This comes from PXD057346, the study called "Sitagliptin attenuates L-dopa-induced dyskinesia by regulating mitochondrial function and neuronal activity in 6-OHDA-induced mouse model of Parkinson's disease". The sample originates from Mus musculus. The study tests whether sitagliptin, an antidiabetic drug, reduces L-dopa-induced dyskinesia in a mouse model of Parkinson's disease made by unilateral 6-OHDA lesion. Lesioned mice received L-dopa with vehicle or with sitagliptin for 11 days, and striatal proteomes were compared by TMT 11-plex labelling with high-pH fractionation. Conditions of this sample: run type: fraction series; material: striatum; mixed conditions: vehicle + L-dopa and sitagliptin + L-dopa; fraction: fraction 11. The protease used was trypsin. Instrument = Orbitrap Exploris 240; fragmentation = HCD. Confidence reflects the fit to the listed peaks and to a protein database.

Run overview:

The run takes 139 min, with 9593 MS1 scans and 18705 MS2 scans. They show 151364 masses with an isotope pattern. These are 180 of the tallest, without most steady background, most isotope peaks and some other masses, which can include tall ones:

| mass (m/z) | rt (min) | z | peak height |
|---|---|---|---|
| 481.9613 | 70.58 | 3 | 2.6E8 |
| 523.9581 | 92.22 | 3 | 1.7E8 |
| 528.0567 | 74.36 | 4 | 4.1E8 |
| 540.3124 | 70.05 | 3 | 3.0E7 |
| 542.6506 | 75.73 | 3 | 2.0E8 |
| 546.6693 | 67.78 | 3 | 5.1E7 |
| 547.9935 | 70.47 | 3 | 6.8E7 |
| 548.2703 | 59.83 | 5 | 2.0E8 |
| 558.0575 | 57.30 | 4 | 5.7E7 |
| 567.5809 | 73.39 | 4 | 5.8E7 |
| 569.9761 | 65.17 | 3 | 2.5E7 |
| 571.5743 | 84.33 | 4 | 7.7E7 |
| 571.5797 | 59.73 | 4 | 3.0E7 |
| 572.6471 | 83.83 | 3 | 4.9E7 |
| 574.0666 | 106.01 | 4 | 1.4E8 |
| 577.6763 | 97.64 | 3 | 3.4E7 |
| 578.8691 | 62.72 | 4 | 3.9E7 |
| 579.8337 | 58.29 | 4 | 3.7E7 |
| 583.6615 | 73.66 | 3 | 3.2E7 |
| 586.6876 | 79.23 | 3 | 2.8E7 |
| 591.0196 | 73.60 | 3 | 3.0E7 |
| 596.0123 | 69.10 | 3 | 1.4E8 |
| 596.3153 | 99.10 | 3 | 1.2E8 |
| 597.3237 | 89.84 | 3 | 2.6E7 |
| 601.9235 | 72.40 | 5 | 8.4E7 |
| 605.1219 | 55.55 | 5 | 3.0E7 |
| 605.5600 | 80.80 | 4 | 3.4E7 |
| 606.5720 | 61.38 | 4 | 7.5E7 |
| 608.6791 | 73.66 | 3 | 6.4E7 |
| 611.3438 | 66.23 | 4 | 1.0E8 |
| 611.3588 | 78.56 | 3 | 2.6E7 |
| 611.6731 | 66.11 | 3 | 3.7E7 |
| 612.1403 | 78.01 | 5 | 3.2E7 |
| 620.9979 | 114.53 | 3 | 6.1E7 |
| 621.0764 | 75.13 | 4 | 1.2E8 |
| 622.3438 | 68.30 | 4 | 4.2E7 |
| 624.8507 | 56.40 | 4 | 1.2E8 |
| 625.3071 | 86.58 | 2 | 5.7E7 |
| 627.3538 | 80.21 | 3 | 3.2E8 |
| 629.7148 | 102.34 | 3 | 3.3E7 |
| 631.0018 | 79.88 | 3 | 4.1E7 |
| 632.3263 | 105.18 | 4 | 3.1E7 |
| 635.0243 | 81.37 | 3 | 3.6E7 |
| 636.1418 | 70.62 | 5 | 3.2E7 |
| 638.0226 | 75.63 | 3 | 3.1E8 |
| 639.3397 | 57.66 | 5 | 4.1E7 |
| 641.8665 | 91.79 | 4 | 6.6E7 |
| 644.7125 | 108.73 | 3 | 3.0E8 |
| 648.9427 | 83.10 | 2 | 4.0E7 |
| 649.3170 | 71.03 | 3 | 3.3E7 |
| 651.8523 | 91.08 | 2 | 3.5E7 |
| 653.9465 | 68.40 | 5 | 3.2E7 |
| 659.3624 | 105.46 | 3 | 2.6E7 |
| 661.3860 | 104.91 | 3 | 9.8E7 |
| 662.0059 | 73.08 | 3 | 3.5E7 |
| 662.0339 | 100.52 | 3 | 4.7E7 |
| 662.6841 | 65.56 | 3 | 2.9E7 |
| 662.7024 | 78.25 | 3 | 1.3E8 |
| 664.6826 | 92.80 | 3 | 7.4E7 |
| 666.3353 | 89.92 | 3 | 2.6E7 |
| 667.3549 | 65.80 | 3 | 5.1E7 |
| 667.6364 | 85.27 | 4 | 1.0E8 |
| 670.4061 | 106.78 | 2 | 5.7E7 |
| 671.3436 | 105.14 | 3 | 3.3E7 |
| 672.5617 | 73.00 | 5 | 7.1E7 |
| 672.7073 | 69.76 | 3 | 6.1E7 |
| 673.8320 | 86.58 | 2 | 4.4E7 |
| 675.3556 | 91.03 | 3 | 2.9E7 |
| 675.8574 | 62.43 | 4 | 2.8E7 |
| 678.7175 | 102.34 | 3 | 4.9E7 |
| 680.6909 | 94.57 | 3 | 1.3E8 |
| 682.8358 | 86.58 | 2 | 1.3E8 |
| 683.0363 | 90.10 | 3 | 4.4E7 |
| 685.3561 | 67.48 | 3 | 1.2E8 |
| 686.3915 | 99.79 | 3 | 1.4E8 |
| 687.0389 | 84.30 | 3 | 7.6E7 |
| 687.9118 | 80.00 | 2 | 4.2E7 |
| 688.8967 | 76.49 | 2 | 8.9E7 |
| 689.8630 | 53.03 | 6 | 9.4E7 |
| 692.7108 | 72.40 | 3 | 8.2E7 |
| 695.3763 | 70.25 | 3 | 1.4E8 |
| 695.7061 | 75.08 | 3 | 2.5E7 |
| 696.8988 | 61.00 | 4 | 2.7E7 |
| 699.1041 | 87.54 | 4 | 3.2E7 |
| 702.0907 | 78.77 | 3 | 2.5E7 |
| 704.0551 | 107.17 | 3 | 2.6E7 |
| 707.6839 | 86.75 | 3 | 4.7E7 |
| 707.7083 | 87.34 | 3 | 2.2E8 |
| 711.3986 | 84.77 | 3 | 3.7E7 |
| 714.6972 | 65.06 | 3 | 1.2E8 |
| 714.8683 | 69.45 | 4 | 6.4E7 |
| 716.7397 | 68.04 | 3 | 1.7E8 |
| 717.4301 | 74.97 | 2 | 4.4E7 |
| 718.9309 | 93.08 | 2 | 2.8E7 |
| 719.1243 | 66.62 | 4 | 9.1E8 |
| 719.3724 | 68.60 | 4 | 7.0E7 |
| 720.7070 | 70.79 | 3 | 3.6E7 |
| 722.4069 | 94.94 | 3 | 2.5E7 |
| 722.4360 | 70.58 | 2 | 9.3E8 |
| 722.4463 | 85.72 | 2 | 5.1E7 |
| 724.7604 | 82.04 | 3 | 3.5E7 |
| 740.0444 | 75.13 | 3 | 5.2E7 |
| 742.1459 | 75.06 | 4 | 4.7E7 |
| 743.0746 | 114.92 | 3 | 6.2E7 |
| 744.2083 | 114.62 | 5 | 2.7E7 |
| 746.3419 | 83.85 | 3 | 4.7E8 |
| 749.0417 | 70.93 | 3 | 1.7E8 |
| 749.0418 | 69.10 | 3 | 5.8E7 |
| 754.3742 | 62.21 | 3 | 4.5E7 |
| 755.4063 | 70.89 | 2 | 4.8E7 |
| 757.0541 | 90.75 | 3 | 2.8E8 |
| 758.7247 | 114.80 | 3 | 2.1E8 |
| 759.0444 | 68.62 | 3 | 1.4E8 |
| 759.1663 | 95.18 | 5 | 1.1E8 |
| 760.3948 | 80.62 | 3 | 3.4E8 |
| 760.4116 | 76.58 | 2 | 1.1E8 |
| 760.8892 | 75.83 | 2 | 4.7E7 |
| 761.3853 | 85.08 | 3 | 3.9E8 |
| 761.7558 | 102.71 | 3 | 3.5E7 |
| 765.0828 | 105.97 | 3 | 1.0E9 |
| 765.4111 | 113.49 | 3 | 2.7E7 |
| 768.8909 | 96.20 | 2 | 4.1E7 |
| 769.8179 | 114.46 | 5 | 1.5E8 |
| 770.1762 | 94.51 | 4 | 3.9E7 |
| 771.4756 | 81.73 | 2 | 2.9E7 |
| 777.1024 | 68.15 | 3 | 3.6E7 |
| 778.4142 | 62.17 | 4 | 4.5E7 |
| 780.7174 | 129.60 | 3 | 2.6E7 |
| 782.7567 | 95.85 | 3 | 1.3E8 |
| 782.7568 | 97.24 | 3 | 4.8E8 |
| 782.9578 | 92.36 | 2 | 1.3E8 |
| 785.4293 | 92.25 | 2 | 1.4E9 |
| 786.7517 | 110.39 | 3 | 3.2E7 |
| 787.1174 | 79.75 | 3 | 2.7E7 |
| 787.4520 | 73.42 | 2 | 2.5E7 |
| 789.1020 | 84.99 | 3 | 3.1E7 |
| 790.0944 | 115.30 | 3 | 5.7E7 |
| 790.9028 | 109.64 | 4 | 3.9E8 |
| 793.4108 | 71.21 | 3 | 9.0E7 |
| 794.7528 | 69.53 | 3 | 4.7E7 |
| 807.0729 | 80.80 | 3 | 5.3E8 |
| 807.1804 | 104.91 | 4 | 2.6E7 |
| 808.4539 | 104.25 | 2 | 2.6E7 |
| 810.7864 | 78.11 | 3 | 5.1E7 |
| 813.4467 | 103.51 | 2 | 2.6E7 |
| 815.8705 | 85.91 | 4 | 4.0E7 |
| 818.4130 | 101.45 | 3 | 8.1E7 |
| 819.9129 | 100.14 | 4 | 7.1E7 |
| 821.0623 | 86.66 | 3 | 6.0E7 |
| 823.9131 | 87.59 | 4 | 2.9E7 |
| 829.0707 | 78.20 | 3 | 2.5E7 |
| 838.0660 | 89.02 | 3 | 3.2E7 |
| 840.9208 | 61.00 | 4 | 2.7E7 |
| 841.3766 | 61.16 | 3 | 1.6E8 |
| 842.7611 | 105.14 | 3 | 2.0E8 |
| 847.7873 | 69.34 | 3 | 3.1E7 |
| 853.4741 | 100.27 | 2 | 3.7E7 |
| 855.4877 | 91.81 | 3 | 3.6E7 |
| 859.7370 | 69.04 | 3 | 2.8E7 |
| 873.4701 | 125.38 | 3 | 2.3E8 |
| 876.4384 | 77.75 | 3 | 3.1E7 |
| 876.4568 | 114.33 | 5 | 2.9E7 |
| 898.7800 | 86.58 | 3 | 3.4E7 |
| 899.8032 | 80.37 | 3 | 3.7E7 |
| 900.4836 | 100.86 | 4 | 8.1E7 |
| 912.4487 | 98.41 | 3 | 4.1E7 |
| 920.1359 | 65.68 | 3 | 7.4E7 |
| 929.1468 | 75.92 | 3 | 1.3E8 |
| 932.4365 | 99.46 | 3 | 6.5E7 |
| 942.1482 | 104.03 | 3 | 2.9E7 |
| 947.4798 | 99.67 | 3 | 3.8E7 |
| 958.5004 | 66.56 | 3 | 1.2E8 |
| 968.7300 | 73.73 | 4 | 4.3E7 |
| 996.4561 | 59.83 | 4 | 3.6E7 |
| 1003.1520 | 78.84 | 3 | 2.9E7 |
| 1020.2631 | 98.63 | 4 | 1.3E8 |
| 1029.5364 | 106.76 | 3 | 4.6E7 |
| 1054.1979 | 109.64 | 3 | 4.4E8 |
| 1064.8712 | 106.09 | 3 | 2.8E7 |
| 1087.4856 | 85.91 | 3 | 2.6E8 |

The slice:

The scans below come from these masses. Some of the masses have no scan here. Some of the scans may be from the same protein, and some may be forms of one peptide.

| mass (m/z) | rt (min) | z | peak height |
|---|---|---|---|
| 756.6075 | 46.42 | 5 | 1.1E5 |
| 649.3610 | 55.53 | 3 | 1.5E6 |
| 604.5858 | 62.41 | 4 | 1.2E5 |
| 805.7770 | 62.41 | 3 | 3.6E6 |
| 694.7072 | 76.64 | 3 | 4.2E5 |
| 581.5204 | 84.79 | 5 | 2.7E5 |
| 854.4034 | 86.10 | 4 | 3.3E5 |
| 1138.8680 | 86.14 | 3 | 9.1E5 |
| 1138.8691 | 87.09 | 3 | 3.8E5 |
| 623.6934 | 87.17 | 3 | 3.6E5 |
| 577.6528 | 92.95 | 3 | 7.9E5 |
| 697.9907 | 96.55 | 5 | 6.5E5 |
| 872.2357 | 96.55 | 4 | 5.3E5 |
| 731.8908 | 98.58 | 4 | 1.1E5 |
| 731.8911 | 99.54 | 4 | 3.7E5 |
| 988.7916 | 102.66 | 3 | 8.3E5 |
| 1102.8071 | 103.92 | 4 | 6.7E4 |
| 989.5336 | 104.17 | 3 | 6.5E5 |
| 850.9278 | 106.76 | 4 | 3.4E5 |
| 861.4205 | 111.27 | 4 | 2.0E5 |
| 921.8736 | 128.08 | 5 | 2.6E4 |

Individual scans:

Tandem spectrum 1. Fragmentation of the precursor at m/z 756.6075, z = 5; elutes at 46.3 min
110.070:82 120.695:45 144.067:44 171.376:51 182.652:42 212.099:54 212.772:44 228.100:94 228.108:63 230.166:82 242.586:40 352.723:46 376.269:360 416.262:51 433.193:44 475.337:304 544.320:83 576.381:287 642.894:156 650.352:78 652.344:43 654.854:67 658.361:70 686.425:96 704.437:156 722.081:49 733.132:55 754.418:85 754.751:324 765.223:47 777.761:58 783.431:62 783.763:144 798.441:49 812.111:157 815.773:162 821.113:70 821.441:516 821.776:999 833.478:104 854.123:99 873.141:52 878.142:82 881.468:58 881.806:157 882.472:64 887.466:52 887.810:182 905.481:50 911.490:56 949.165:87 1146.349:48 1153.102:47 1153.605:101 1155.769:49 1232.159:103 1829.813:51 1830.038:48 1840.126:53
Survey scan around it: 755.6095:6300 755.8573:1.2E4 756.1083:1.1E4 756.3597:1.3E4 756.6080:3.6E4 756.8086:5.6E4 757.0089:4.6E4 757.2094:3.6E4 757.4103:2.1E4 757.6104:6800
Sequence: (tmt)-SVQNLVGK(tmt)PSHGVRVEN(deam)SNPTANTEQTVK(tmt)
Probability: 0.30
Next best: (tmt)-SVQNLVGK(tmt)PSHGVRVENSN(deam)PTANTEQTVK(tmt), 0.25; (tmt)-SVQNLVGK(tmt)PSHGVRVENSNPTAN(deam)TEQTVK(tmt), 0.20
Annotated peaks (best match): 110.070 (immonium H), 230.166 (tag ion), 352.723 (y4++), 376.269 (y1), 416.262 (b2), 475.337 (y2), 544.320 (b3), 576.381 (y3), 642.894 (b8++), 650.352 (y10-H2O++), 658.361 (b4), 686.425 (y4-H2O), 704.437 (y4), 754.418 (b17+++), 783.431 (b18+++), 783.763 (b18+++ isotope), 821.441 (b19+++), 821.776 (b19+++ isotope), 833.478 (y5), 887.466 (b21+++), 949.165 (b23+++)

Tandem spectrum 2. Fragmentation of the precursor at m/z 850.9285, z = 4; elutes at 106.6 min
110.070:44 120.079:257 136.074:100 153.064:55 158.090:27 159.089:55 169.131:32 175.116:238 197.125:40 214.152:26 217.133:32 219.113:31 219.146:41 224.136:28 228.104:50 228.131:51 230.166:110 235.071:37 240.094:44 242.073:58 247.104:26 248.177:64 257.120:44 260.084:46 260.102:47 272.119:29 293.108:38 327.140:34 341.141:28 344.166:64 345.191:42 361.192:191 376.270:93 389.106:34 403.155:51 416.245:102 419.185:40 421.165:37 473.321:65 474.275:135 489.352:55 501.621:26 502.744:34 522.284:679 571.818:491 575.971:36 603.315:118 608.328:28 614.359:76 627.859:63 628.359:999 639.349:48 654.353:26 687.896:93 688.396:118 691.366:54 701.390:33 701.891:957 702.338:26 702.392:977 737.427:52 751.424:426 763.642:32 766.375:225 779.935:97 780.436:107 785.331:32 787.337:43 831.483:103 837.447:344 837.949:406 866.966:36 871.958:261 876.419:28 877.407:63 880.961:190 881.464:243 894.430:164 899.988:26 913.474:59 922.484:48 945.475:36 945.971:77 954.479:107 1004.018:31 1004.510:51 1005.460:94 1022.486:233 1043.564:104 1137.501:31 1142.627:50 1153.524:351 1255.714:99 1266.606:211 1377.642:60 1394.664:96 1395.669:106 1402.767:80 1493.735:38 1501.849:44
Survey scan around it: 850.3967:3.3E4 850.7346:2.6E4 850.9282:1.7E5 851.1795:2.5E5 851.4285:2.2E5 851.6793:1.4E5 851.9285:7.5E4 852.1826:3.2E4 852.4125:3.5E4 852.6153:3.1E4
Sequence: (tmt)-DK(tmt)EPDVLFVGDSM(ox)VQLMQQYEIWR
Probability: 0.99
Next best: n/a
Annotated peaks: 120.079 (immonium F), 136.074 (immonium Y), 158.090 (y1-NH3), 159.089 (immonium W), 175.116 (y1), 228.131 (int VQ), 230.166 (tag ion), 235.071 (int SM(ox)), 242.073 (int GDS-H2O), 257.120 (int QQ), 260.084 (int GDS), 260.102 (int MQ), 272.119 (int VGD), 293.108 (int YE), 344.166 (y2-NH3), 345.191 (b1), 361.192 (y2), 403.155 (int QYE-H2O), 416.245 (b3++), 419.185 (int FVGD), 421.165 (int QYE), 474.275 (y3), 502.744 (y7-H2O++), 522.284 (b5++), 571.818 (b6++), 603.315 (y4), 628.359 (b7++), 701.891 (b8++), 702.392 (b8++ isotope), 751.424 (b9++), 766.375 (y5), 779.935 (b10++), 780.436 (b10++ isotope), 831.483 (b3), 837.447 (b11++), 837.949 (b11++ isotope), 871.958 (b12-H2O++), 876.419 (y6-H2O), 877.407 (y6-NH3), 880.961 (b12++), 881.464 (b12++ isotope), 894.430 (y6), 945.475 (b13-H2O++), 945.971 (b13-NH3++), 954.479 (b13++), 1004.018 (b14++), 1005.460 (y7-NH3), 1022.486 (y7), 1043.564 (b5), 1142.627 (b6), 1153.524 (y8), 1255.714 (b7), 1266.606 (y9), 1377.642 (y10-NH3), 1394.664 (y10), 1395.669 (y10 isotope), 1402.767 (b8), 1493.735 (y11), 1501.849 (b9)

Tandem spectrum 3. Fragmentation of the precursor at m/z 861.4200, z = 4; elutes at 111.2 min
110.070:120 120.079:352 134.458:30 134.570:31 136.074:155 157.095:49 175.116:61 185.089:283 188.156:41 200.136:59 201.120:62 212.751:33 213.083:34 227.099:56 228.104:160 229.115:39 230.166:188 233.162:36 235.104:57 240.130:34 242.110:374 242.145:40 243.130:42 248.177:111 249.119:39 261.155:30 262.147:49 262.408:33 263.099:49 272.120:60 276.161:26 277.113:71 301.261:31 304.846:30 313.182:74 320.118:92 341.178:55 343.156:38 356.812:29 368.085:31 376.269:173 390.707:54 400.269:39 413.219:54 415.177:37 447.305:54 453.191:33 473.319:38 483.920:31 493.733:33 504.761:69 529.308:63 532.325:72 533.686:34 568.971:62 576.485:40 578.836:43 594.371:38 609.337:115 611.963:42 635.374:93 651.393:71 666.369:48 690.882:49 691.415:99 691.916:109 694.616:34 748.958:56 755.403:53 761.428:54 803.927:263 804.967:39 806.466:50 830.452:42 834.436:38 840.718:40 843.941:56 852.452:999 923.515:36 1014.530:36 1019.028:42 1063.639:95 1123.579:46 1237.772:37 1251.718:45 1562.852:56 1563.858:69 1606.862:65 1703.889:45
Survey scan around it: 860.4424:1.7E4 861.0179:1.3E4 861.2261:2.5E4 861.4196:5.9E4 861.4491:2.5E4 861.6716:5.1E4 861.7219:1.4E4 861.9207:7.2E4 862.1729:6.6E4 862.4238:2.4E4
Sequence: (ac)-AAGVDFGDLELFEAFDPPEESTPK(tmt)PVHTR
Probability: 0.90
Next best: n/a
Annotated peaks: 110.070 (immonium H), 120.079 (immonium F), 157.095 (a2), 175.116 (y1), 185.089 (b2), 201.120 (int DL-CO), 213.083 (int DP), 227.099 (int PE), 229.115 (int DL), 230.166 (tag ion), 233.162 (int LF-CO), 235.104 (int DF-CO), 242.110 (b3), 243.130 (int LE), 249.119 (int FE-CO), 261.155 (int LF), 263.099 (int DF), 272.120 (int GVD), 276.161 (y2), 277.113 (int FE), 313.182 (a4), 320.118 (int DFG), 341.178 (b4), 343.156 (int AGVD), 413.219 (y3), 415.177 (int GDLE), 453.191 (int PPEE), 532.325 (y7++), 609.337 (y5), 690.882 (y10++), 755.403 (y11++), 803.927 (y12++), 843.941 (y13-NH3++), 852.452 (y13++), 1063.639 (y7), 1251.718 (y9), 1606.862 (y12), 1703.889 (y13)

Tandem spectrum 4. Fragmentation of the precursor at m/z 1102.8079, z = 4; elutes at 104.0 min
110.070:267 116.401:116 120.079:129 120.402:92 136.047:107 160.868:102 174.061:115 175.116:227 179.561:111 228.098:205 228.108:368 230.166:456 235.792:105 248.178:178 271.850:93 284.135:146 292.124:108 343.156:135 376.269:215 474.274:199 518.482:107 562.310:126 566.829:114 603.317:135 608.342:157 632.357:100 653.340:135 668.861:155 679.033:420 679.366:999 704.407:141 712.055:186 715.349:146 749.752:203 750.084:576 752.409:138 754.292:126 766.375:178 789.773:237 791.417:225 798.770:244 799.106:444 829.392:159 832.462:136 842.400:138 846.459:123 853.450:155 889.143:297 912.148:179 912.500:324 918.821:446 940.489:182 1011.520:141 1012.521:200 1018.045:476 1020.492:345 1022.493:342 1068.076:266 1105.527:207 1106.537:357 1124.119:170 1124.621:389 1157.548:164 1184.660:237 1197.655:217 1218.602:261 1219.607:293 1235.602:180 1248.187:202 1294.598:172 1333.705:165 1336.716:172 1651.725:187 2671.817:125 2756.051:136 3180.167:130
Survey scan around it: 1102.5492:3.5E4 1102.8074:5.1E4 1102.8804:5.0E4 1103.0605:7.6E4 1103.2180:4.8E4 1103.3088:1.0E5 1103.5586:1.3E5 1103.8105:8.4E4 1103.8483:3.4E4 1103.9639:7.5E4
Relative to scan 2, the neutral mass is about 1007.52 Da heavier. The peaks in common include that scan's y1, y3, y4, y5 and y7.
Sequence: (tmt)-FVLDC(cam)K(tmt)DK(tmt)EPDVLFVGDSM(ox)VQLM(ox)QQYEIWR
Probability: 0.90
Next best: n/a
Annotated peaks: 120.079 (immonium F), 175.116 (y1), 230.166 (tag ion), 474.274 (y3), 603.317 (y4), 608.342 (b9+++), 668.861 (b7++), 679.033 (b11+++), 679.366 (b11+++ isotope), 704.407 (b4), 712.055 (b12+++), 749.752 (b13+++), 766.375 (y5), 798.770 (b14+++), 799.106 (b14+++ isotope), 889.143 (b17+++), 1018.045 (b11++), 1022.493 (y7), 1105.527 (y8-CH4SO), 1124.119 (b13++), 1124.621 (b13++ isotope), 1197.655 (b14++), 1218.602 (y9-CH4SO), 1219.607 (y9-CH4SO isotope), 1235.602 (y26+++), 1336.716 (b7)

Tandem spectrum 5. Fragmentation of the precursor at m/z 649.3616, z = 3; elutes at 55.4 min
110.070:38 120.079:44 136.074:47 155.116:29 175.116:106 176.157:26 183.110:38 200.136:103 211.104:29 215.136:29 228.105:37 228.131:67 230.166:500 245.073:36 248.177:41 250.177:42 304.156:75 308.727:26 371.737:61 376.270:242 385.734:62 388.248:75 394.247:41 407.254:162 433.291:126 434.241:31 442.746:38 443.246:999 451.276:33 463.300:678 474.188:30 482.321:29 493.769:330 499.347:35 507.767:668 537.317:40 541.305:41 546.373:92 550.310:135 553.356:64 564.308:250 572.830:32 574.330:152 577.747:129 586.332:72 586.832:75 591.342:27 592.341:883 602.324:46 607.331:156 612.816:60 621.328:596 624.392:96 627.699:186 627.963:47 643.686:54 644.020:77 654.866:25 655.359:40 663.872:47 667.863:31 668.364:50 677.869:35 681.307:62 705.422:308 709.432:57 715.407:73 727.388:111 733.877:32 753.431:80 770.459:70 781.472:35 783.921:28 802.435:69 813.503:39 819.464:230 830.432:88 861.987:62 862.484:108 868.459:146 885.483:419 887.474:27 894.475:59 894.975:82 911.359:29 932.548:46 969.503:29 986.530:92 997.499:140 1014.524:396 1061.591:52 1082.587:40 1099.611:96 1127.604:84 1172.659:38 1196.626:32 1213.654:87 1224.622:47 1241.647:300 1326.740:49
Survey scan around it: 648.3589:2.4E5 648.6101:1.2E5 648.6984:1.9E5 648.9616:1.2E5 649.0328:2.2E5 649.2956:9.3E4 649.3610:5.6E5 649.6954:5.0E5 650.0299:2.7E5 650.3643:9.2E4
Sequence: (tmt)-LRAAEDELNIESK(tmt)
Probability: 0.99
Next best: n/a
Annotated peaks: 200.136 (int LN-CO), 228.131 (int LN), 230.166 (tag ion), 245.073 (int ED), 250.177 (b2++), 376.270 (y1), 385.734 (b5++), 434.241 (b6-H2O++), 443.246 (b6++), 463.300 (y2), 482.321 (b2-NH3), 499.347 (b2), 507.767 (b7++), 553.356 (b3-NH3), 564.308 (b8++), 574.330 (y3-H2O), 592.341 (y3), 612.816 (b9-NH3++), 621.328 (b9++), 624.392 (b4-NH3), 643.686 (precursor-NH3+++), 644.020 (precursor-NH3+++ isotope), 677.869 (b10++), 705.422 (y4), 733.877 (b11-NH3++), 753.431 (b5-NH3), 770.459 (b5), 802.435 (y5-NH3), 819.464 (y5), 868.459 (b6-NH3), 885.483 (b6), 932.548 (y6), 986.530 (a7), 997.499 (b7-NH3), 1014.524 (b7), 1061.591 (y7), 1099.611 (a8), 1127.604 (b8), 1213.654 (a9), 1224.622 (b9-NH3), 1241.647 (b9)

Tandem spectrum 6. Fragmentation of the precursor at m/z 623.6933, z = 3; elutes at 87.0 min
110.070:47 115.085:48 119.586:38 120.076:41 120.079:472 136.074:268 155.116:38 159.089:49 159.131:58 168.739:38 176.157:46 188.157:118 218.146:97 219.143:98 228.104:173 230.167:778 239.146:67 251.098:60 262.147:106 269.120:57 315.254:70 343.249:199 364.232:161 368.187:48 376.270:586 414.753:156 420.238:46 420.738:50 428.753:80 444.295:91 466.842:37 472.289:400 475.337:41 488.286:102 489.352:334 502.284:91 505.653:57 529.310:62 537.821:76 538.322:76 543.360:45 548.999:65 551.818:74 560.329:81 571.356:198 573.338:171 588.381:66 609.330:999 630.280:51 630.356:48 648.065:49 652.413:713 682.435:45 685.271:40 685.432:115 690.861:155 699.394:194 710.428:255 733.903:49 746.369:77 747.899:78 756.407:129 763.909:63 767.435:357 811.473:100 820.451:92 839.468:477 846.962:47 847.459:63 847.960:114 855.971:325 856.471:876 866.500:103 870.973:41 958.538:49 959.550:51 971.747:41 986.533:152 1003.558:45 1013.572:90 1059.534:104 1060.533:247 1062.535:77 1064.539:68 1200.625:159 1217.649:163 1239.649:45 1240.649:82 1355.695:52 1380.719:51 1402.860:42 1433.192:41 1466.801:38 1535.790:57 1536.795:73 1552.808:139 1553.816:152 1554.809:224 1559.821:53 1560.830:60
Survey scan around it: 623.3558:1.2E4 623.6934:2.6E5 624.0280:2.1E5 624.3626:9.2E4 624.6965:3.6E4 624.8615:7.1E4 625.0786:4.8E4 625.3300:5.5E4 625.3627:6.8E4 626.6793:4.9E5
Sequence: (tmt)-LEVREFVDYLK(tmt)
Probability: 0.99
Next best: n/a
Annotated peaks: 120.079 (immonium F), 136.074 (immonium Y), 230.167 (tag ion), 315.254 (a1), 343.249 (b1), 364.232 (b4++), 376.270 (y1), 420.238 (b5-NH3++), 420.738 (b5-NH3++ isotope), 428.753 (b5++), 444.295 (a2), 472.289 (b2), 489.352 (y2), 502.284 (b6++), 543.360 (a3), 551.818 (b7++), 571.356 (b3), 609.330 (b8++), 652.413 (y3), 690.861 (b9++), 699.394 (y9++), 710.428 (b4-NH3), 763.909 (y10++), 767.435 (y4), 839.468 (b5-NH3), 866.500 (y5), 986.533 (b6-NH3), 1003.558 (b6), 1013.572 (y6), 1200.625 (b8-NH3), 1217.649 (b8), 1380.719 (b9)

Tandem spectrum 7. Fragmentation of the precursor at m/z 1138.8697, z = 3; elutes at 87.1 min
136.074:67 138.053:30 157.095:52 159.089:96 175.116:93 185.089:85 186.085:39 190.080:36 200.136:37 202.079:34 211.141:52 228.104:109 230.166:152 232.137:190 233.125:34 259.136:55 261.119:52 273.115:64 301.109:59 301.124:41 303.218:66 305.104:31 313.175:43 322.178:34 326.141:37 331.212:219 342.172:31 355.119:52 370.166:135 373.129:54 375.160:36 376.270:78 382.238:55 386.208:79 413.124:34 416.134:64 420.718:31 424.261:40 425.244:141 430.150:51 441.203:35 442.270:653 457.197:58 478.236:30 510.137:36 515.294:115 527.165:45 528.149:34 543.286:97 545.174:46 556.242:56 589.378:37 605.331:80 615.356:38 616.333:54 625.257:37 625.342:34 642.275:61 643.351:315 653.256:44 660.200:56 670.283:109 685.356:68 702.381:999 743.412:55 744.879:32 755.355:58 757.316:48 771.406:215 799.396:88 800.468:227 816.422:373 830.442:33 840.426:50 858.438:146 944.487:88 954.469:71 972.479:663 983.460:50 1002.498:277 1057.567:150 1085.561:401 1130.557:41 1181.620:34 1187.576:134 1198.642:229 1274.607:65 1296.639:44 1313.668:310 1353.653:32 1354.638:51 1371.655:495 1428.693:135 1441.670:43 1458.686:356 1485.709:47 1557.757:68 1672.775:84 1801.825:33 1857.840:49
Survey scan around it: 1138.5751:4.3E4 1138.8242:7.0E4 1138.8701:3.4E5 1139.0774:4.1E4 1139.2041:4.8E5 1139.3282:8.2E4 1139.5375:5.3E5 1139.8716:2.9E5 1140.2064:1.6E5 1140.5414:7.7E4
Sequence: (tmt)-TPSQQSNILDN(deam)GQEDVSPSGQWNPYPLGR
Probability: 0.90
Next best: n/a
Annotated peaks: 136.074 (immonium Y), 157.095 (int PS-CO), 159.089 (immonium W), 175.116 (y1), 185.089 (int PS), 186.085 (int GQ), 202.079 (int SN), 211.141 (int PL), 230.166 (tag ion), 232.137 (y2), 233.125 (int PY-CO), 261.119 (int PY), 273.115 (int SGQ), 301.109 (int N(deam)GQ), 301.124 (int WN), 303.218 (a1), 331.212 (b1), 355.119 (int QED-H2O), 370.166 (int PSGQ), 373.129 (int QED), 375.160 (int NPY), 416.134 (int DN(deam)GQ), 424.261 (y4-H2O), 425.244 (y4-NH3), 430.150 (int N(deam)GQE), 441.203 (int PSQQ), 442.270 (y4), 515.294 (b3), 556.242 (int PSGQW), 605.331 (y5), 615.356 (a4), 625.342 (b4-H2O), 642.275 (int PSQQSN), 643.351 (b4), 670.283 (int PSGQWN), 685.356 (y6-NH3), 702.381 (y6), 743.412 (a5), 771.406 (b5), 799.396 (y7-NH3), 816.422 (y7), 830.442 (a6), 840.426 (b6-H2O), 858.438 (b6), 944.487 (a7), 954.469 (b7-H2O), 972.479 (b7), 1002.498 (y8), 1057.567 (a8), 1085.561 (b8), 1130.557 (y9), 1181.620 (b9-NH3), 1187.576 (y10), 1198.642 (b9), 1274.607 (y11), 1296.639 (b10-NH3), 1313.668 (b10), 1353.653 (y12-H2O), 1354.638 (y12-NH3), 1371.655 (y12), 1428.693 (b11), 1441.670 (y13-NH3), 1458.686 (y13), 1485.709 (b12), 1557.757 (y14), 1672.775 (y15), 1801.825 (y16), 1857.840 (b15)

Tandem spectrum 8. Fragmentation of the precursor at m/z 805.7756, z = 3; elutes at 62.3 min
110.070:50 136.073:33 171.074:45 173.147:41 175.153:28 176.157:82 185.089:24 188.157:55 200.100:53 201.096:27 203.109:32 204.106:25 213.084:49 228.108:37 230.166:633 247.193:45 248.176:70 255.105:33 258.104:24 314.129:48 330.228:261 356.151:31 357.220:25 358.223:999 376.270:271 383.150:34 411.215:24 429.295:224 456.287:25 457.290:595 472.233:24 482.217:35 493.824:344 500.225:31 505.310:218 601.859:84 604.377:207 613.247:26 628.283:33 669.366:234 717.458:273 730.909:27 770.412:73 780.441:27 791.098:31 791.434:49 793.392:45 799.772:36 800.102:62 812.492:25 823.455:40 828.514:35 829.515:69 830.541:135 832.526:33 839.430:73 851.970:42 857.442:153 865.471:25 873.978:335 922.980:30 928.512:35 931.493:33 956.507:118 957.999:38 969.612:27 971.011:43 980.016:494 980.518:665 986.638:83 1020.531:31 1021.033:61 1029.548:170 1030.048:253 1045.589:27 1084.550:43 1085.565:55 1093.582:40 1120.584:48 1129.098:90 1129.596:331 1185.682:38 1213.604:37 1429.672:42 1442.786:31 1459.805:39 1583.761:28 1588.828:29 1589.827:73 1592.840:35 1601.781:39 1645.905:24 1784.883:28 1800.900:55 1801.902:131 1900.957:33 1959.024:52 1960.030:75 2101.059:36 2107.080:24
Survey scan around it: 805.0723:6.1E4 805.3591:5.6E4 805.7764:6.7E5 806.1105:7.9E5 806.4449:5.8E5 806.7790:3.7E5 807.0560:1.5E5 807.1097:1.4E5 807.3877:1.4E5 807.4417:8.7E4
Sequence: (tmt)-QVPDTSVQETDRILVEK(tmt)
Probability: 0.99
Next best: n/a
Annotated peaks: 185.089 (int PD-CO), 213.084 (int PD), 230.166 (tag ion), 258.104 (int QE), 314.129 (int PDT), 330.228 (a1), 358.223 (b1), 376.270 (y1), 429.295 (a2), 457.290 (b2), 493.824 (y6++), 500.225 (int PDTSV), 505.310 (y2), 601.859 (y8++), 604.377 (y3), 628.283 (int PDTSVQ), 669.366 (b4), 717.458 (y4), 770.412 (b5), 793.392 (b12++), 799.772 (precursor-H2O+++), 800.102 (precursor-NH3+++), 823.455 (y12++), 830.541 (y5), 839.430 (b6-H2O), 857.442 (b6), 865.471 (y13-NH3++), 873.978 (y13++), 922.980 (y14-NH3++), 928.512 (a7), 931.493 (y14++), 956.507 (b7), 969.612 (y6-NH3), 971.011 (y15-H2O++), 980.016 (y15++), 980.518 (y15++ isotope), 986.638 (y6), 1020.531 (b16++), 1021.033 (y16-NH3++), 1029.548 (y16++), 1030.048 (y16++ isotope), 1185.682 (y8-NH3), 1213.604 (b9), 1429.672 (b11), 1442.786 (y10-NH3), 1459.805 (y10), 1645.905 (y12), 1959.024 (y15), 1960.030 (y15 isotope)

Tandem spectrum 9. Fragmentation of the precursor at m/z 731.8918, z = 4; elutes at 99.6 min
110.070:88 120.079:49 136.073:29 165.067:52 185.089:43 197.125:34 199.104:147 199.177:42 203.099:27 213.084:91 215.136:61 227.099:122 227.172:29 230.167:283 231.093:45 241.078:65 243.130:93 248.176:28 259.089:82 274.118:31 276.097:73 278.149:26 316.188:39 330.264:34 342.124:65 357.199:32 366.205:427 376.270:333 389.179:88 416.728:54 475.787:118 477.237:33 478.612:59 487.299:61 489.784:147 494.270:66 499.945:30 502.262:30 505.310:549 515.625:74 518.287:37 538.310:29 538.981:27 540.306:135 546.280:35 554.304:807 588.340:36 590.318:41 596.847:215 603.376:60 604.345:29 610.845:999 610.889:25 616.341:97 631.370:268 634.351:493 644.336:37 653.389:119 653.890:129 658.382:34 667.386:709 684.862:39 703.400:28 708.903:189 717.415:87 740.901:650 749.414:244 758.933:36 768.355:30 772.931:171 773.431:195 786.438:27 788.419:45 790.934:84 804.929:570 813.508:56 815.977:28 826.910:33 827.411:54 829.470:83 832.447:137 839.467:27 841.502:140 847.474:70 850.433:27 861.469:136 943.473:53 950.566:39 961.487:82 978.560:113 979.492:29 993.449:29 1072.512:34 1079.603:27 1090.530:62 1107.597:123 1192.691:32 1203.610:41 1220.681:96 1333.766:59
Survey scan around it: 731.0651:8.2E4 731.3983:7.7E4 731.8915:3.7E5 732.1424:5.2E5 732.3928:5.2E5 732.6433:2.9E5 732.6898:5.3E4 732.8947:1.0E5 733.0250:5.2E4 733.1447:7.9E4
Sequence: IC(cam)K(tmt)PLHELIM(ox)QLLEETPEEK(tmt)
Probability: 0.99
Next best: n/a
Annotated peaks: 110.070 (immonium H), 199.104 (int TP), 199.177 (int LI-CO), 203.099 (int ET-CO), 213.084 (int ET-H2O), 215.136 (int EL-CO), 227.099 (int PE), 227.172 (int LI), 230.167 (tag ion), 231.093 (int ET), 241.078 (int EE-H2O), 243.130 (int EL), 259.089 (int EE), 274.118 (b2), 276.097 (int M(ox)Q), 316.188 (b3++), 357.199 (y4-H2O++), 366.205 (y4++), 376.270 (y1), 389.179 (int IM(ox)Q), 416.728 (y5++), 477.237 (int PLHE), 487.299 (y2-H2O), 489.784 (b6++), 494.270 (b10+++), 502.262 (int LIM(ox)Q), 505.310 (y2), 518.287 (int C(cam)K(tmt)), 554.304 (b7++), 590.318 (int PLHEL), 603.376 (a3), 610.845 (b8++), 616.341 (y3-H2O), 631.370 (b3), 634.351 (y3), 658.382 (b9-H2O++), 667.386 (b9++), 703.400 (int PLHELI), 740.901 (b10++), 804.929 (b11++), 813.508 (a5), 832.447 (y5), 841.502 (b5), 850.433 (b19+++), 861.469 (b12++), 943.473 (y6-H2O), 950.566 (a6), 961.487 (y6), 978.560 (b6), 1072.512 (y7-H2O), 1079.603 (a7), 1090.530 (y7), 1107.597 (b7), 1192.691 (a8), 1203.610 (y8), 1220.681 (b8), 1333.766 (b9)

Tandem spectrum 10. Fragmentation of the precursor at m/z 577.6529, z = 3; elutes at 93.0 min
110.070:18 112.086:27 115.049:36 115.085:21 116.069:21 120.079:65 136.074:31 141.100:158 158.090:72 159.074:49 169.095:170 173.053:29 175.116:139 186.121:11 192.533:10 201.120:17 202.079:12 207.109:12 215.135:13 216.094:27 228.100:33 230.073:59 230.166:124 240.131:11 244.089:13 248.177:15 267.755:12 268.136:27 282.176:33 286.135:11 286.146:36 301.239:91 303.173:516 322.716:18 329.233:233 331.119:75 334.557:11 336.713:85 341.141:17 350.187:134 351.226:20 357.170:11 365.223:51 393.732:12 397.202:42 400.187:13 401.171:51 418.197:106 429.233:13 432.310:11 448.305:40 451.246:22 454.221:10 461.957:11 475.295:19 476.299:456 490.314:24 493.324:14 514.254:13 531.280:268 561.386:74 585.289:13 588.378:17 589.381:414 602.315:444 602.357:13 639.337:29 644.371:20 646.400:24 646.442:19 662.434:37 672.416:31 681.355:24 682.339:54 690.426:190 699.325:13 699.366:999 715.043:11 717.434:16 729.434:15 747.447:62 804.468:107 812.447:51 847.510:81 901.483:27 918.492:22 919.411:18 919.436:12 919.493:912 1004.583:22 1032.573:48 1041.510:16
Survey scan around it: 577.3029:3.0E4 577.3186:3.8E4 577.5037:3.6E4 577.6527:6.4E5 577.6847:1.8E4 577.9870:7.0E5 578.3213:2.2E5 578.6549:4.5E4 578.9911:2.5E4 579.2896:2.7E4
Sequence: (tmt)-VFLTGGDLPALDGAR
Probability: 0.99
Next best: n/a
Annotated peaks: 112.086 (immonium R-NH3), 115.049 (int GG), 120.079 (immonium F), 141.100 (int PA-CO), 158.090 (y1-NH3), 159.074 (int TG), 169.095 (int PA), 173.053 (int GD), 175.116 (y1), 215.135 (int LT), 216.094 (int TGG), 230.073 (int GGD), 230.166 (tag ion), 244.089 (int DGA), 282.176 (int LPA), 286.135 (int GDL), 286.146 (y3-NH3), 301.239 (a1), 303.173 (y3), 329.233 (b1), 331.119 (int TGGD), 350.187 (y7++), 357.170 (int ALDG), 397.202 (int DLPA), 400.187 (y4-H2O), 401.171 (y4-NH3), 418.197 (y4), 448.305 (a2), 454.221 (int PALDG), 476.299 (b2), 514.254 (y5-NH3), 531.280 (y5), 561.386 (a3), 585.289 (y6-NH3), 589.381 (b3), 602.315 (y6), 662.434 (a4), 672.416 (b4-H2O), 681.355 (y7-H2O), 682.339 (y7-NH3), 690.426 (b4), 699.366 (y7), 729.434 (b5-H2O), 747.447 (b5), 804.468 (b6), 812.447 (y8), 901.483 (b7-H2O), 919.493 (b7), 1004.583 (a8), 1032.573 (b8), 1041.510 (y11)

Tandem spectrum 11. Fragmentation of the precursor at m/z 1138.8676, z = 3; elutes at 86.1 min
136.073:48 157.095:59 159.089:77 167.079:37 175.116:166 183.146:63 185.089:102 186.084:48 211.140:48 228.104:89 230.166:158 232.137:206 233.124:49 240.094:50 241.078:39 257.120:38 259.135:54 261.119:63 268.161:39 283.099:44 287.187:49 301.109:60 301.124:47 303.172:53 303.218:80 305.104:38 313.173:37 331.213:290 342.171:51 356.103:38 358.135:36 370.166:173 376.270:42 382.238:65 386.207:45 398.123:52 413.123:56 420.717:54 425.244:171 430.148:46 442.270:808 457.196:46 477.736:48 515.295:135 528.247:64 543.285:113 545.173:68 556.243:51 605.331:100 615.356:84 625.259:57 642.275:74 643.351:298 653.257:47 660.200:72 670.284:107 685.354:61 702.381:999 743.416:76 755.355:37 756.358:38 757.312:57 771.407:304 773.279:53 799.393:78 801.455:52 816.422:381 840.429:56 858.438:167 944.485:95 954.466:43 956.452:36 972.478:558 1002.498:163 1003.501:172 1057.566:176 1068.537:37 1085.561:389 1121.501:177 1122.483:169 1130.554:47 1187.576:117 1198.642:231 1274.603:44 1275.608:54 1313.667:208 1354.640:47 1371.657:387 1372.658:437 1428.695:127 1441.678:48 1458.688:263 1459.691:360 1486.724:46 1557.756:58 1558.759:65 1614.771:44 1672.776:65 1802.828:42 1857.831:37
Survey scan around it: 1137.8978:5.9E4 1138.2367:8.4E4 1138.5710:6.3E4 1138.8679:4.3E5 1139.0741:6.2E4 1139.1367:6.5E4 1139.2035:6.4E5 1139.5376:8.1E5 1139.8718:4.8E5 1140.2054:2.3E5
Same precursor as scan 7. Recurring here: that scan's y8, y9, y10, y11, y12, y13, y14 and y15.
Sequence: (tmt)-TPSQQSNILDN(deam)GQEDVSPSGQWNPYPLGR
Probability: 0.90
Next best: n/a
Annotated peaks: 136.073 (immonium Y), 157.095 (int PS-CO), 159.089 (immonium W), 167.079 (int PS-H2O), 175.116 (y1), 183.146 (int PL-CO), 185.089 (int PS), 186.084 (int GQ), 211.140 (int PL), 230.166 (tag ion), 232.137 (y2), 233.124 (int PY-CO), 257.120 (int QQ), 261.119 (int PY), 268.161 (int PLG), 301.109 (int N(deam)GQ), 301.124 (int WN), 303.172 (y5++), 303.218 (a1), 331.213 (b1), 370.166 (int PSGQ), 425.244 (y4-NH3), 430.148 (int N(deam)GQE), 442.270 (y4), 515.295 (b3), 556.243 (int PSGQW), 605.331 (y5), 615.356 (a4), 642.275 (int PSQQSN), 643.351 (b4), 670.284 (int PSGQWN), 685.354 (y6-NH3), 702.381 (y6), 743.416 (a5), 771.407 (b5), 799.393 (y7-NH3), 816.422 (y7), 840.429 (b6-H2O), 858.438 (b6), 944.485 (a7), 954.466 (b7-H2O), 972.478 (b7), 1002.498 (y8), 1003.501 (y8 isotope), 1057.566 (a8), 1068.537 (b8-NH3), 1085.561 (b8), 1130.554 (y9), 1187.576 (y10), 1198.642 (b9), 1274.603 (y11), 1275.608 (y11 isotope), 1313.667 (b10), 1354.640 (y12-NH3), 1371.657 (y12), 1372.658 (y12 isotope), 1428.695 (b11), 1458.688 (y13), 1459.691 (y13 isotope), 1557.756 (y14), 1558.759 (y14 isotope), 1672.776 (y15), 1857.831 (b15)

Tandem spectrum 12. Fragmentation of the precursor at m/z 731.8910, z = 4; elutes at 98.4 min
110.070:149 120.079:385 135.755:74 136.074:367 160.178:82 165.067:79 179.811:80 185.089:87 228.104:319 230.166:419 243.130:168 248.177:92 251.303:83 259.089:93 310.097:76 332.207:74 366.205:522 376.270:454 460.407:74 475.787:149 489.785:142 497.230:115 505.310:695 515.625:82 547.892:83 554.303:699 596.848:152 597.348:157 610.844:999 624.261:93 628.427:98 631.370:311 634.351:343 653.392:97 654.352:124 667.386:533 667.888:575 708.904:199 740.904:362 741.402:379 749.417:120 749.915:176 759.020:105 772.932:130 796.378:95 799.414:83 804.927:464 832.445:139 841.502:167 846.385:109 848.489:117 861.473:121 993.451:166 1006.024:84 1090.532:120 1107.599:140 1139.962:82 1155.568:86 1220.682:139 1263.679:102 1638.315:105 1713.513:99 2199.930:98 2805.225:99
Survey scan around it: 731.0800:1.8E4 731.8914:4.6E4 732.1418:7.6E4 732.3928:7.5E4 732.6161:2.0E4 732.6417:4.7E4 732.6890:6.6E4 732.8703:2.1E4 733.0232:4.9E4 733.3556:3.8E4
Same precursor as scan 9. The peaks in common include that scan's b11++, b12++, y1, y2, y3, y4++, y5 and y7.
Sequence: IC(cam)K(tmt)PLHELIM(ox)QLLEETPEEK(tmt)
Probability: 0.99
Next best: n/a
Annotated peaks: 110.070 (immonium H), 230.166 (tag ion), 243.130 (int EL), 259.089 (int EE), 366.205 (y4++), 376.270 (y1), 489.785 (b6++), 505.310 (y2), 554.303 (b7++), 610.844 (b8++), 631.370 (b3), 634.351 (y3), 667.386 (b9++), 667.888 (b9++ isotope), 740.904 (b10++), 741.402 (b10++ isotope), 804.927 (b11++), 832.445 (y5), 841.502 (b5), 861.473 (b12++), 1090.532 (y7), 1107.599 (b7), 1220.682 (b8)

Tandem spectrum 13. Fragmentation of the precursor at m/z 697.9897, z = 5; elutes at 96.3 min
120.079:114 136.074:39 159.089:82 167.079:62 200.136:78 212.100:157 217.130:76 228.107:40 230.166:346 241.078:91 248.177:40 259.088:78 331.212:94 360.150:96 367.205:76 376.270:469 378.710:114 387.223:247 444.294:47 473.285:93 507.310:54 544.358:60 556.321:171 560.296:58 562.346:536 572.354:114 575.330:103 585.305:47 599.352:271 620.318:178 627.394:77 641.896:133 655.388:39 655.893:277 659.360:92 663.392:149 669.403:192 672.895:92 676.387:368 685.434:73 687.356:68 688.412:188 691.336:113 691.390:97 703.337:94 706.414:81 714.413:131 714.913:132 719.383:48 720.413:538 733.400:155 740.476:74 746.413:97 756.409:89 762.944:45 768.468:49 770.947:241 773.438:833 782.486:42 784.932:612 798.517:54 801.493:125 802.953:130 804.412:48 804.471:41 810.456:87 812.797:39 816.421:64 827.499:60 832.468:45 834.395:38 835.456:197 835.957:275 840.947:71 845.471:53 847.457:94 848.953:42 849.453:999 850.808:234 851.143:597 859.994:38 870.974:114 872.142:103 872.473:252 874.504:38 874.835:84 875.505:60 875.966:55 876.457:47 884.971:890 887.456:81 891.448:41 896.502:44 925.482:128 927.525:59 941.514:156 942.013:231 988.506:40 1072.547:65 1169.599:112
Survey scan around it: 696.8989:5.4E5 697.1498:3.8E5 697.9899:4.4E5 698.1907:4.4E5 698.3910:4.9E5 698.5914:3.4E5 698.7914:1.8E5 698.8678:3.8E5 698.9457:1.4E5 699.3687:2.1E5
Sequence: (tmt)-TLQILRENLEEEAIIM(ox)K(tmt)DVPNWK(tmt)
Probability: 0.99
Next best: n/a
Annotated peaks: 159.089 (immonium W), 212.100 (int PN), 230.166 (tag ion), 241.078 (int EE-H2O), 259.088 (int EE), 331.212 (b1), 376.270 (y1), 378.710 (y4-NH3++), 387.223 (y4++), 444.294 (b2), 473.285 (int K(tmt)D), 544.358 (a3), 562.346 (y2), 572.354 (b3), 599.352 (b8++), 620.318 (int M(ox)K(tmt)D), 655.893 (b9++), 659.360 (y3-NH3), 669.403 (int K(tmt)DVP), 672.895 (y7++), 676.387 (y3), 685.434 (b4), 714.413 (y8-CH4SO++), 714.913 (y8-CH4SO++ isotope), 719.383 (int M(ox)K(tmt)DV), 720.413 (b10++), 733.400 (int IM(ox)K(tmt)D), 746.413 (y8++), 756.409 (y4-NH3), 773.438 (y4), 784.932 (b11++), 798.517 (b5), 802.953 (y9++), 840.947 (b12-NH3++), 849.453 (b12++), 872.142 (b18+++), 872.473 (b18+++ isotope), 875.966 (b13-H2O++), 876.457 (b13-NH3++), 884.971 (b13++), 941.514 (b14++), 942.013 (b14++ isotope)

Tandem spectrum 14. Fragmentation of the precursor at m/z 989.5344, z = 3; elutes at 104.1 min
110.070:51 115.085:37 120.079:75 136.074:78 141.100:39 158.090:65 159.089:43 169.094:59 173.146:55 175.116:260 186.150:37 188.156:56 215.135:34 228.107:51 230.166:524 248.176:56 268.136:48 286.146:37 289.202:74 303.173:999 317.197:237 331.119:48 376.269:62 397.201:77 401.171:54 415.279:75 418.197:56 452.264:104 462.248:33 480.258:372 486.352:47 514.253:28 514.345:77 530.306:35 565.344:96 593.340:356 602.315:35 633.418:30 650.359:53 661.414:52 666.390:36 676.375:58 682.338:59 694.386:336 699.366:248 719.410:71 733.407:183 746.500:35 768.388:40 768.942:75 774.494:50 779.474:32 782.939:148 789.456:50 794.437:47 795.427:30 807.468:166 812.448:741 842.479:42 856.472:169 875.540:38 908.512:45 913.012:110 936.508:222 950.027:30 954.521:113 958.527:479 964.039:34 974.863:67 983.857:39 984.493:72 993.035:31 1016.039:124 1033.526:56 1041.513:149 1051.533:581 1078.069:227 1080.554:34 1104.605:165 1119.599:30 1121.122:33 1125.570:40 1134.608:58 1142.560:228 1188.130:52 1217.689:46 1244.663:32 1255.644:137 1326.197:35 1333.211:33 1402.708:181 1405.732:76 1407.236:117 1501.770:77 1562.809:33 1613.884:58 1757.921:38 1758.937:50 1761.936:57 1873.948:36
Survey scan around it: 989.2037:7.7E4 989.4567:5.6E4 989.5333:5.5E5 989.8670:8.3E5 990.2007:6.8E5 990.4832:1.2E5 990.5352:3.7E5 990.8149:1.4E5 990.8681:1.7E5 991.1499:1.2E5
Relative to scan 10, the neutral mass is about 1235.64 Da heavier. Shared peaks include scan 10's y1, y3, y4, y6, y7, y8 and y11.
Sequence: (tmt)-SYLTLEN(deam)GK(tmt)VFLTGGDLPALDGAR
Probability: 0.99
Next best: n/a
Annotated peaks: 120.079 (immonium F), 136.074 (immonium Y), 141.100 (int PA-CO), 158.090 (y1-NH3), 169.094 (int PA), 175.116 (y1), 215.135 (int LT), 230.166 (tag ion), 286.146 (y3-NH3), 289.202 (a1), 303.173 (y3), 317.197 (b1), 331.119 (int TGGD), 397.201 (int DLPA), 401.171 (y4-NH3), 415.279 (int GK(tmt)), 418.197 (y4), 452.264 (a2), 462.248 (b2-H2O), 480.258 (b2), 514.253 (y5-NH3), 514.345 (int GK(tmt)V), 530.306 (int N(deam)GK(tmt)), 565.344 (a3), 593.340 (b3), 602.315 (y6), 661.414 (int GK(tmt)VF), 666.390 (a4), 676.375 (b4-H2O), 682.338 (y7-NH3), 694.386 (b4), 699.366 (y7), 733.407 (b9++), 779.474 (a5), 782.939 (b10++), 789.456 (b5-H2O), 794.437 (y8-H2O), 795.427 (y8-NH3), 807.468 (b5), 812.448 (y8), 856.472 (b11++), 908.512 (a6), 913.012 (b12++), 936.508 (b6), 958.527 (y17++), 983.857 (precursor-NH3+++), 984.493 (y10), 1016.039 (y18++), 1033.526 (b7-H2O), 1041.513 (y11), 1051.533 (b7), 1078.069 (b16++), 1080.554 (y19++), 1134.608 (b17++), 1142.560 (y12), 1255.644 (y13), 1402.708 (y14), 1501.770 (y15)

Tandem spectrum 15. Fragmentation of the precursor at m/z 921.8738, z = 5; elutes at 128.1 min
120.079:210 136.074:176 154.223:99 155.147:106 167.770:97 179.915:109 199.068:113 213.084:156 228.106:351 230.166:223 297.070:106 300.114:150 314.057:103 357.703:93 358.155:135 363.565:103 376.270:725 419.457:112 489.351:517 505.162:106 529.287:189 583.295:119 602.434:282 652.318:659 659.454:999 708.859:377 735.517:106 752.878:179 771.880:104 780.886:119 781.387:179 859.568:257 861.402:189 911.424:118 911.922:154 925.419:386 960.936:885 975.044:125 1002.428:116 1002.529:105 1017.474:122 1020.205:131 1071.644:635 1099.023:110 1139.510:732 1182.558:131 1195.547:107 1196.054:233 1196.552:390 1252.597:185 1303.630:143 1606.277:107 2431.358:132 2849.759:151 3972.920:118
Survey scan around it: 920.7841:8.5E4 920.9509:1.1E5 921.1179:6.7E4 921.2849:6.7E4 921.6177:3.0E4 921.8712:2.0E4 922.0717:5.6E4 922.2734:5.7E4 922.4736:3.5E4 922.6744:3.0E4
Sequence: (tmt)-NRIETVDMDISGC(cam)EALEDLLLSSNM(ox)LQQLPDSIGLLK(tmt)
Probability: 0.90
Next best: n/a
Annotated peaks: 213.084 (int PD), 230.166 (tag ion), 300.114 (int PDS), 358.155 (int LED), 376.270 (y1), 489.351 (y2), 529.287 (b7++), 583.295 (int PDSIGL), 602.434 (y3), 652.318 (b9++), 659.454 (y4), 708.859 (b10++), 771.880 (b12-H2O++), 780.886 (b12++), 781.387 (b12++ isotope), 859.568 (y6), 925.419 (b14++), 960.936 (b15++), 1017.474 (b16++), 1071.644 (y8), 1139.510 (b18++), 1196.054 (b19++), 1196.552 (b19++ isotope), 1252.597 (b20++), 1303.630 (b9)

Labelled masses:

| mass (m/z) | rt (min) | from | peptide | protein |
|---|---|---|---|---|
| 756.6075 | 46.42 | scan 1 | (tmt)-SVQNLVGK(tmt)PSHGVRVEN(deam)SNPTANTEQTVK(tmt) (only a guess) | Lrrc7, if the peptide is right |
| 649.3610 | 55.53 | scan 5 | (tmt)-LRAAEDELNIESK(tmt) | Spg7 |
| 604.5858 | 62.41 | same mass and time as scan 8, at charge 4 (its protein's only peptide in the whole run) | (tmt)-QVPDTSVQETDRILVEK(tmt) | Emc4 (rests on one peptide) |
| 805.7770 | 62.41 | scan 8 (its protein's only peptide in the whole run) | (tmt)-QVPDTSVQETDRILVEK(tmt) | Emc4 (rests on one peptide) |
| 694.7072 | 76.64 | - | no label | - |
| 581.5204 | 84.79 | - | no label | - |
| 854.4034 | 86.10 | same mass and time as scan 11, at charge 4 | (tmt)-TPSQQSNILDN(deam)GQEDVSPSGQWNPYPLGR | Lrrc7 |
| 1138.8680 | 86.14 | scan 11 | (tmt)-TPSQQSNILDN(deam)GQEDVSPSGQWNPYPLGR | Lrrc7 |
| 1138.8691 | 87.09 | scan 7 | (tmt)-TPSQQSNILDN(deam)GQEDVSPSGQWNPYPLGR | Lrrc7 |
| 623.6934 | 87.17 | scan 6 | (tmt)-LEVREFVDYLK(tmt) | Spg7 |
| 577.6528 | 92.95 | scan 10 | (tmt)-VFLTGGDLPALDGAR | Gabbr1 |
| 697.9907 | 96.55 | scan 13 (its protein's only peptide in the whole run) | (tmt)-TLQILRENLEEEAIIM(ox)K(tmt)DVPNWK(tmt) | Ndufa13 (rests on one peptide) |
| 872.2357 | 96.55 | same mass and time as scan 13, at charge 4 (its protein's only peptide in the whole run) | (tmt)-TLQILRENLEEEAIIM(ox)K(tmt)DVPNWK(tmt) | Ndufa13 (rests on one peptide) |
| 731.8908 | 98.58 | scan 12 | IC(cam)K(tmt)PLHELIM(ox)QLLEETPEEK(tmt) | Pafah1b2 |
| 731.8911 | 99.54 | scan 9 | IC(cam)K(tmt)PLHELIM(ox)QLLEETPEEK(tmt) | Pafah1b2 |
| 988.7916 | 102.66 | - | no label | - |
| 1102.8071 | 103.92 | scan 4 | (tmt)-FVLDC(cam)K(tmt)DK(tmt)EPDVLFVGDSM(ox)VQLM(ox)QQYEIWR | Pafah1b2 |
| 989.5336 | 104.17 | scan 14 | (tmt)-SYLTLEN(deam)GK(tmt)VFLTGGDLPALDGAR | Gabbr1 |
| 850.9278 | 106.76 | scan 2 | (tmt)-DK(tmt)EPDVLFVGDSM(ox)VQLMQQYEIWR | Pafah1b2 |
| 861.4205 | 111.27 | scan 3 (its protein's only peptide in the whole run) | (ac)-AAGVDFGDLELFEAFDPPEESTPK(tmt)PVHTR | Zcchc8 (rests on one peptide) |
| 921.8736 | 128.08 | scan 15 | (tmt)-NRIETVDMDISGC(cam)EALEDLLLSSNM(ox)LQQLPDSIGLLK(tmt) | Lrrc7 |

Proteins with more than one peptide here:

- Scans 2, 4, 9 and 12: 3 peptides of Platelet-activating factor acetylhydrolase IB subunit alpha2 (Pafah1b2, Q61206). These scans cover residues 31-60 and 205-224 of its 229 residues.
- Scans 5 and 6: 2 peptides of Mitochondrial inner membrane m-AAA protease component paraplegin (Spg7, Q3ULF4). These scans cover residues 226-238 and 319-329 of its 781 residues.
- Scans 7, 11 and 15: 2 peptides of Leucine-rich repeat-containing protein 7 (Lrrc7, Q80TE7). These scans cover residues 240-276 and 1286-1314 of its 1490 residues. Scan 1 may belong here too.
- Scans 10 and 14: 2 peptides of Gamma-aminobutyric acid type B receptor subunit 1 (Gabbr1, Q9WV18). These scans cover residues 102-125 of its 960 residues.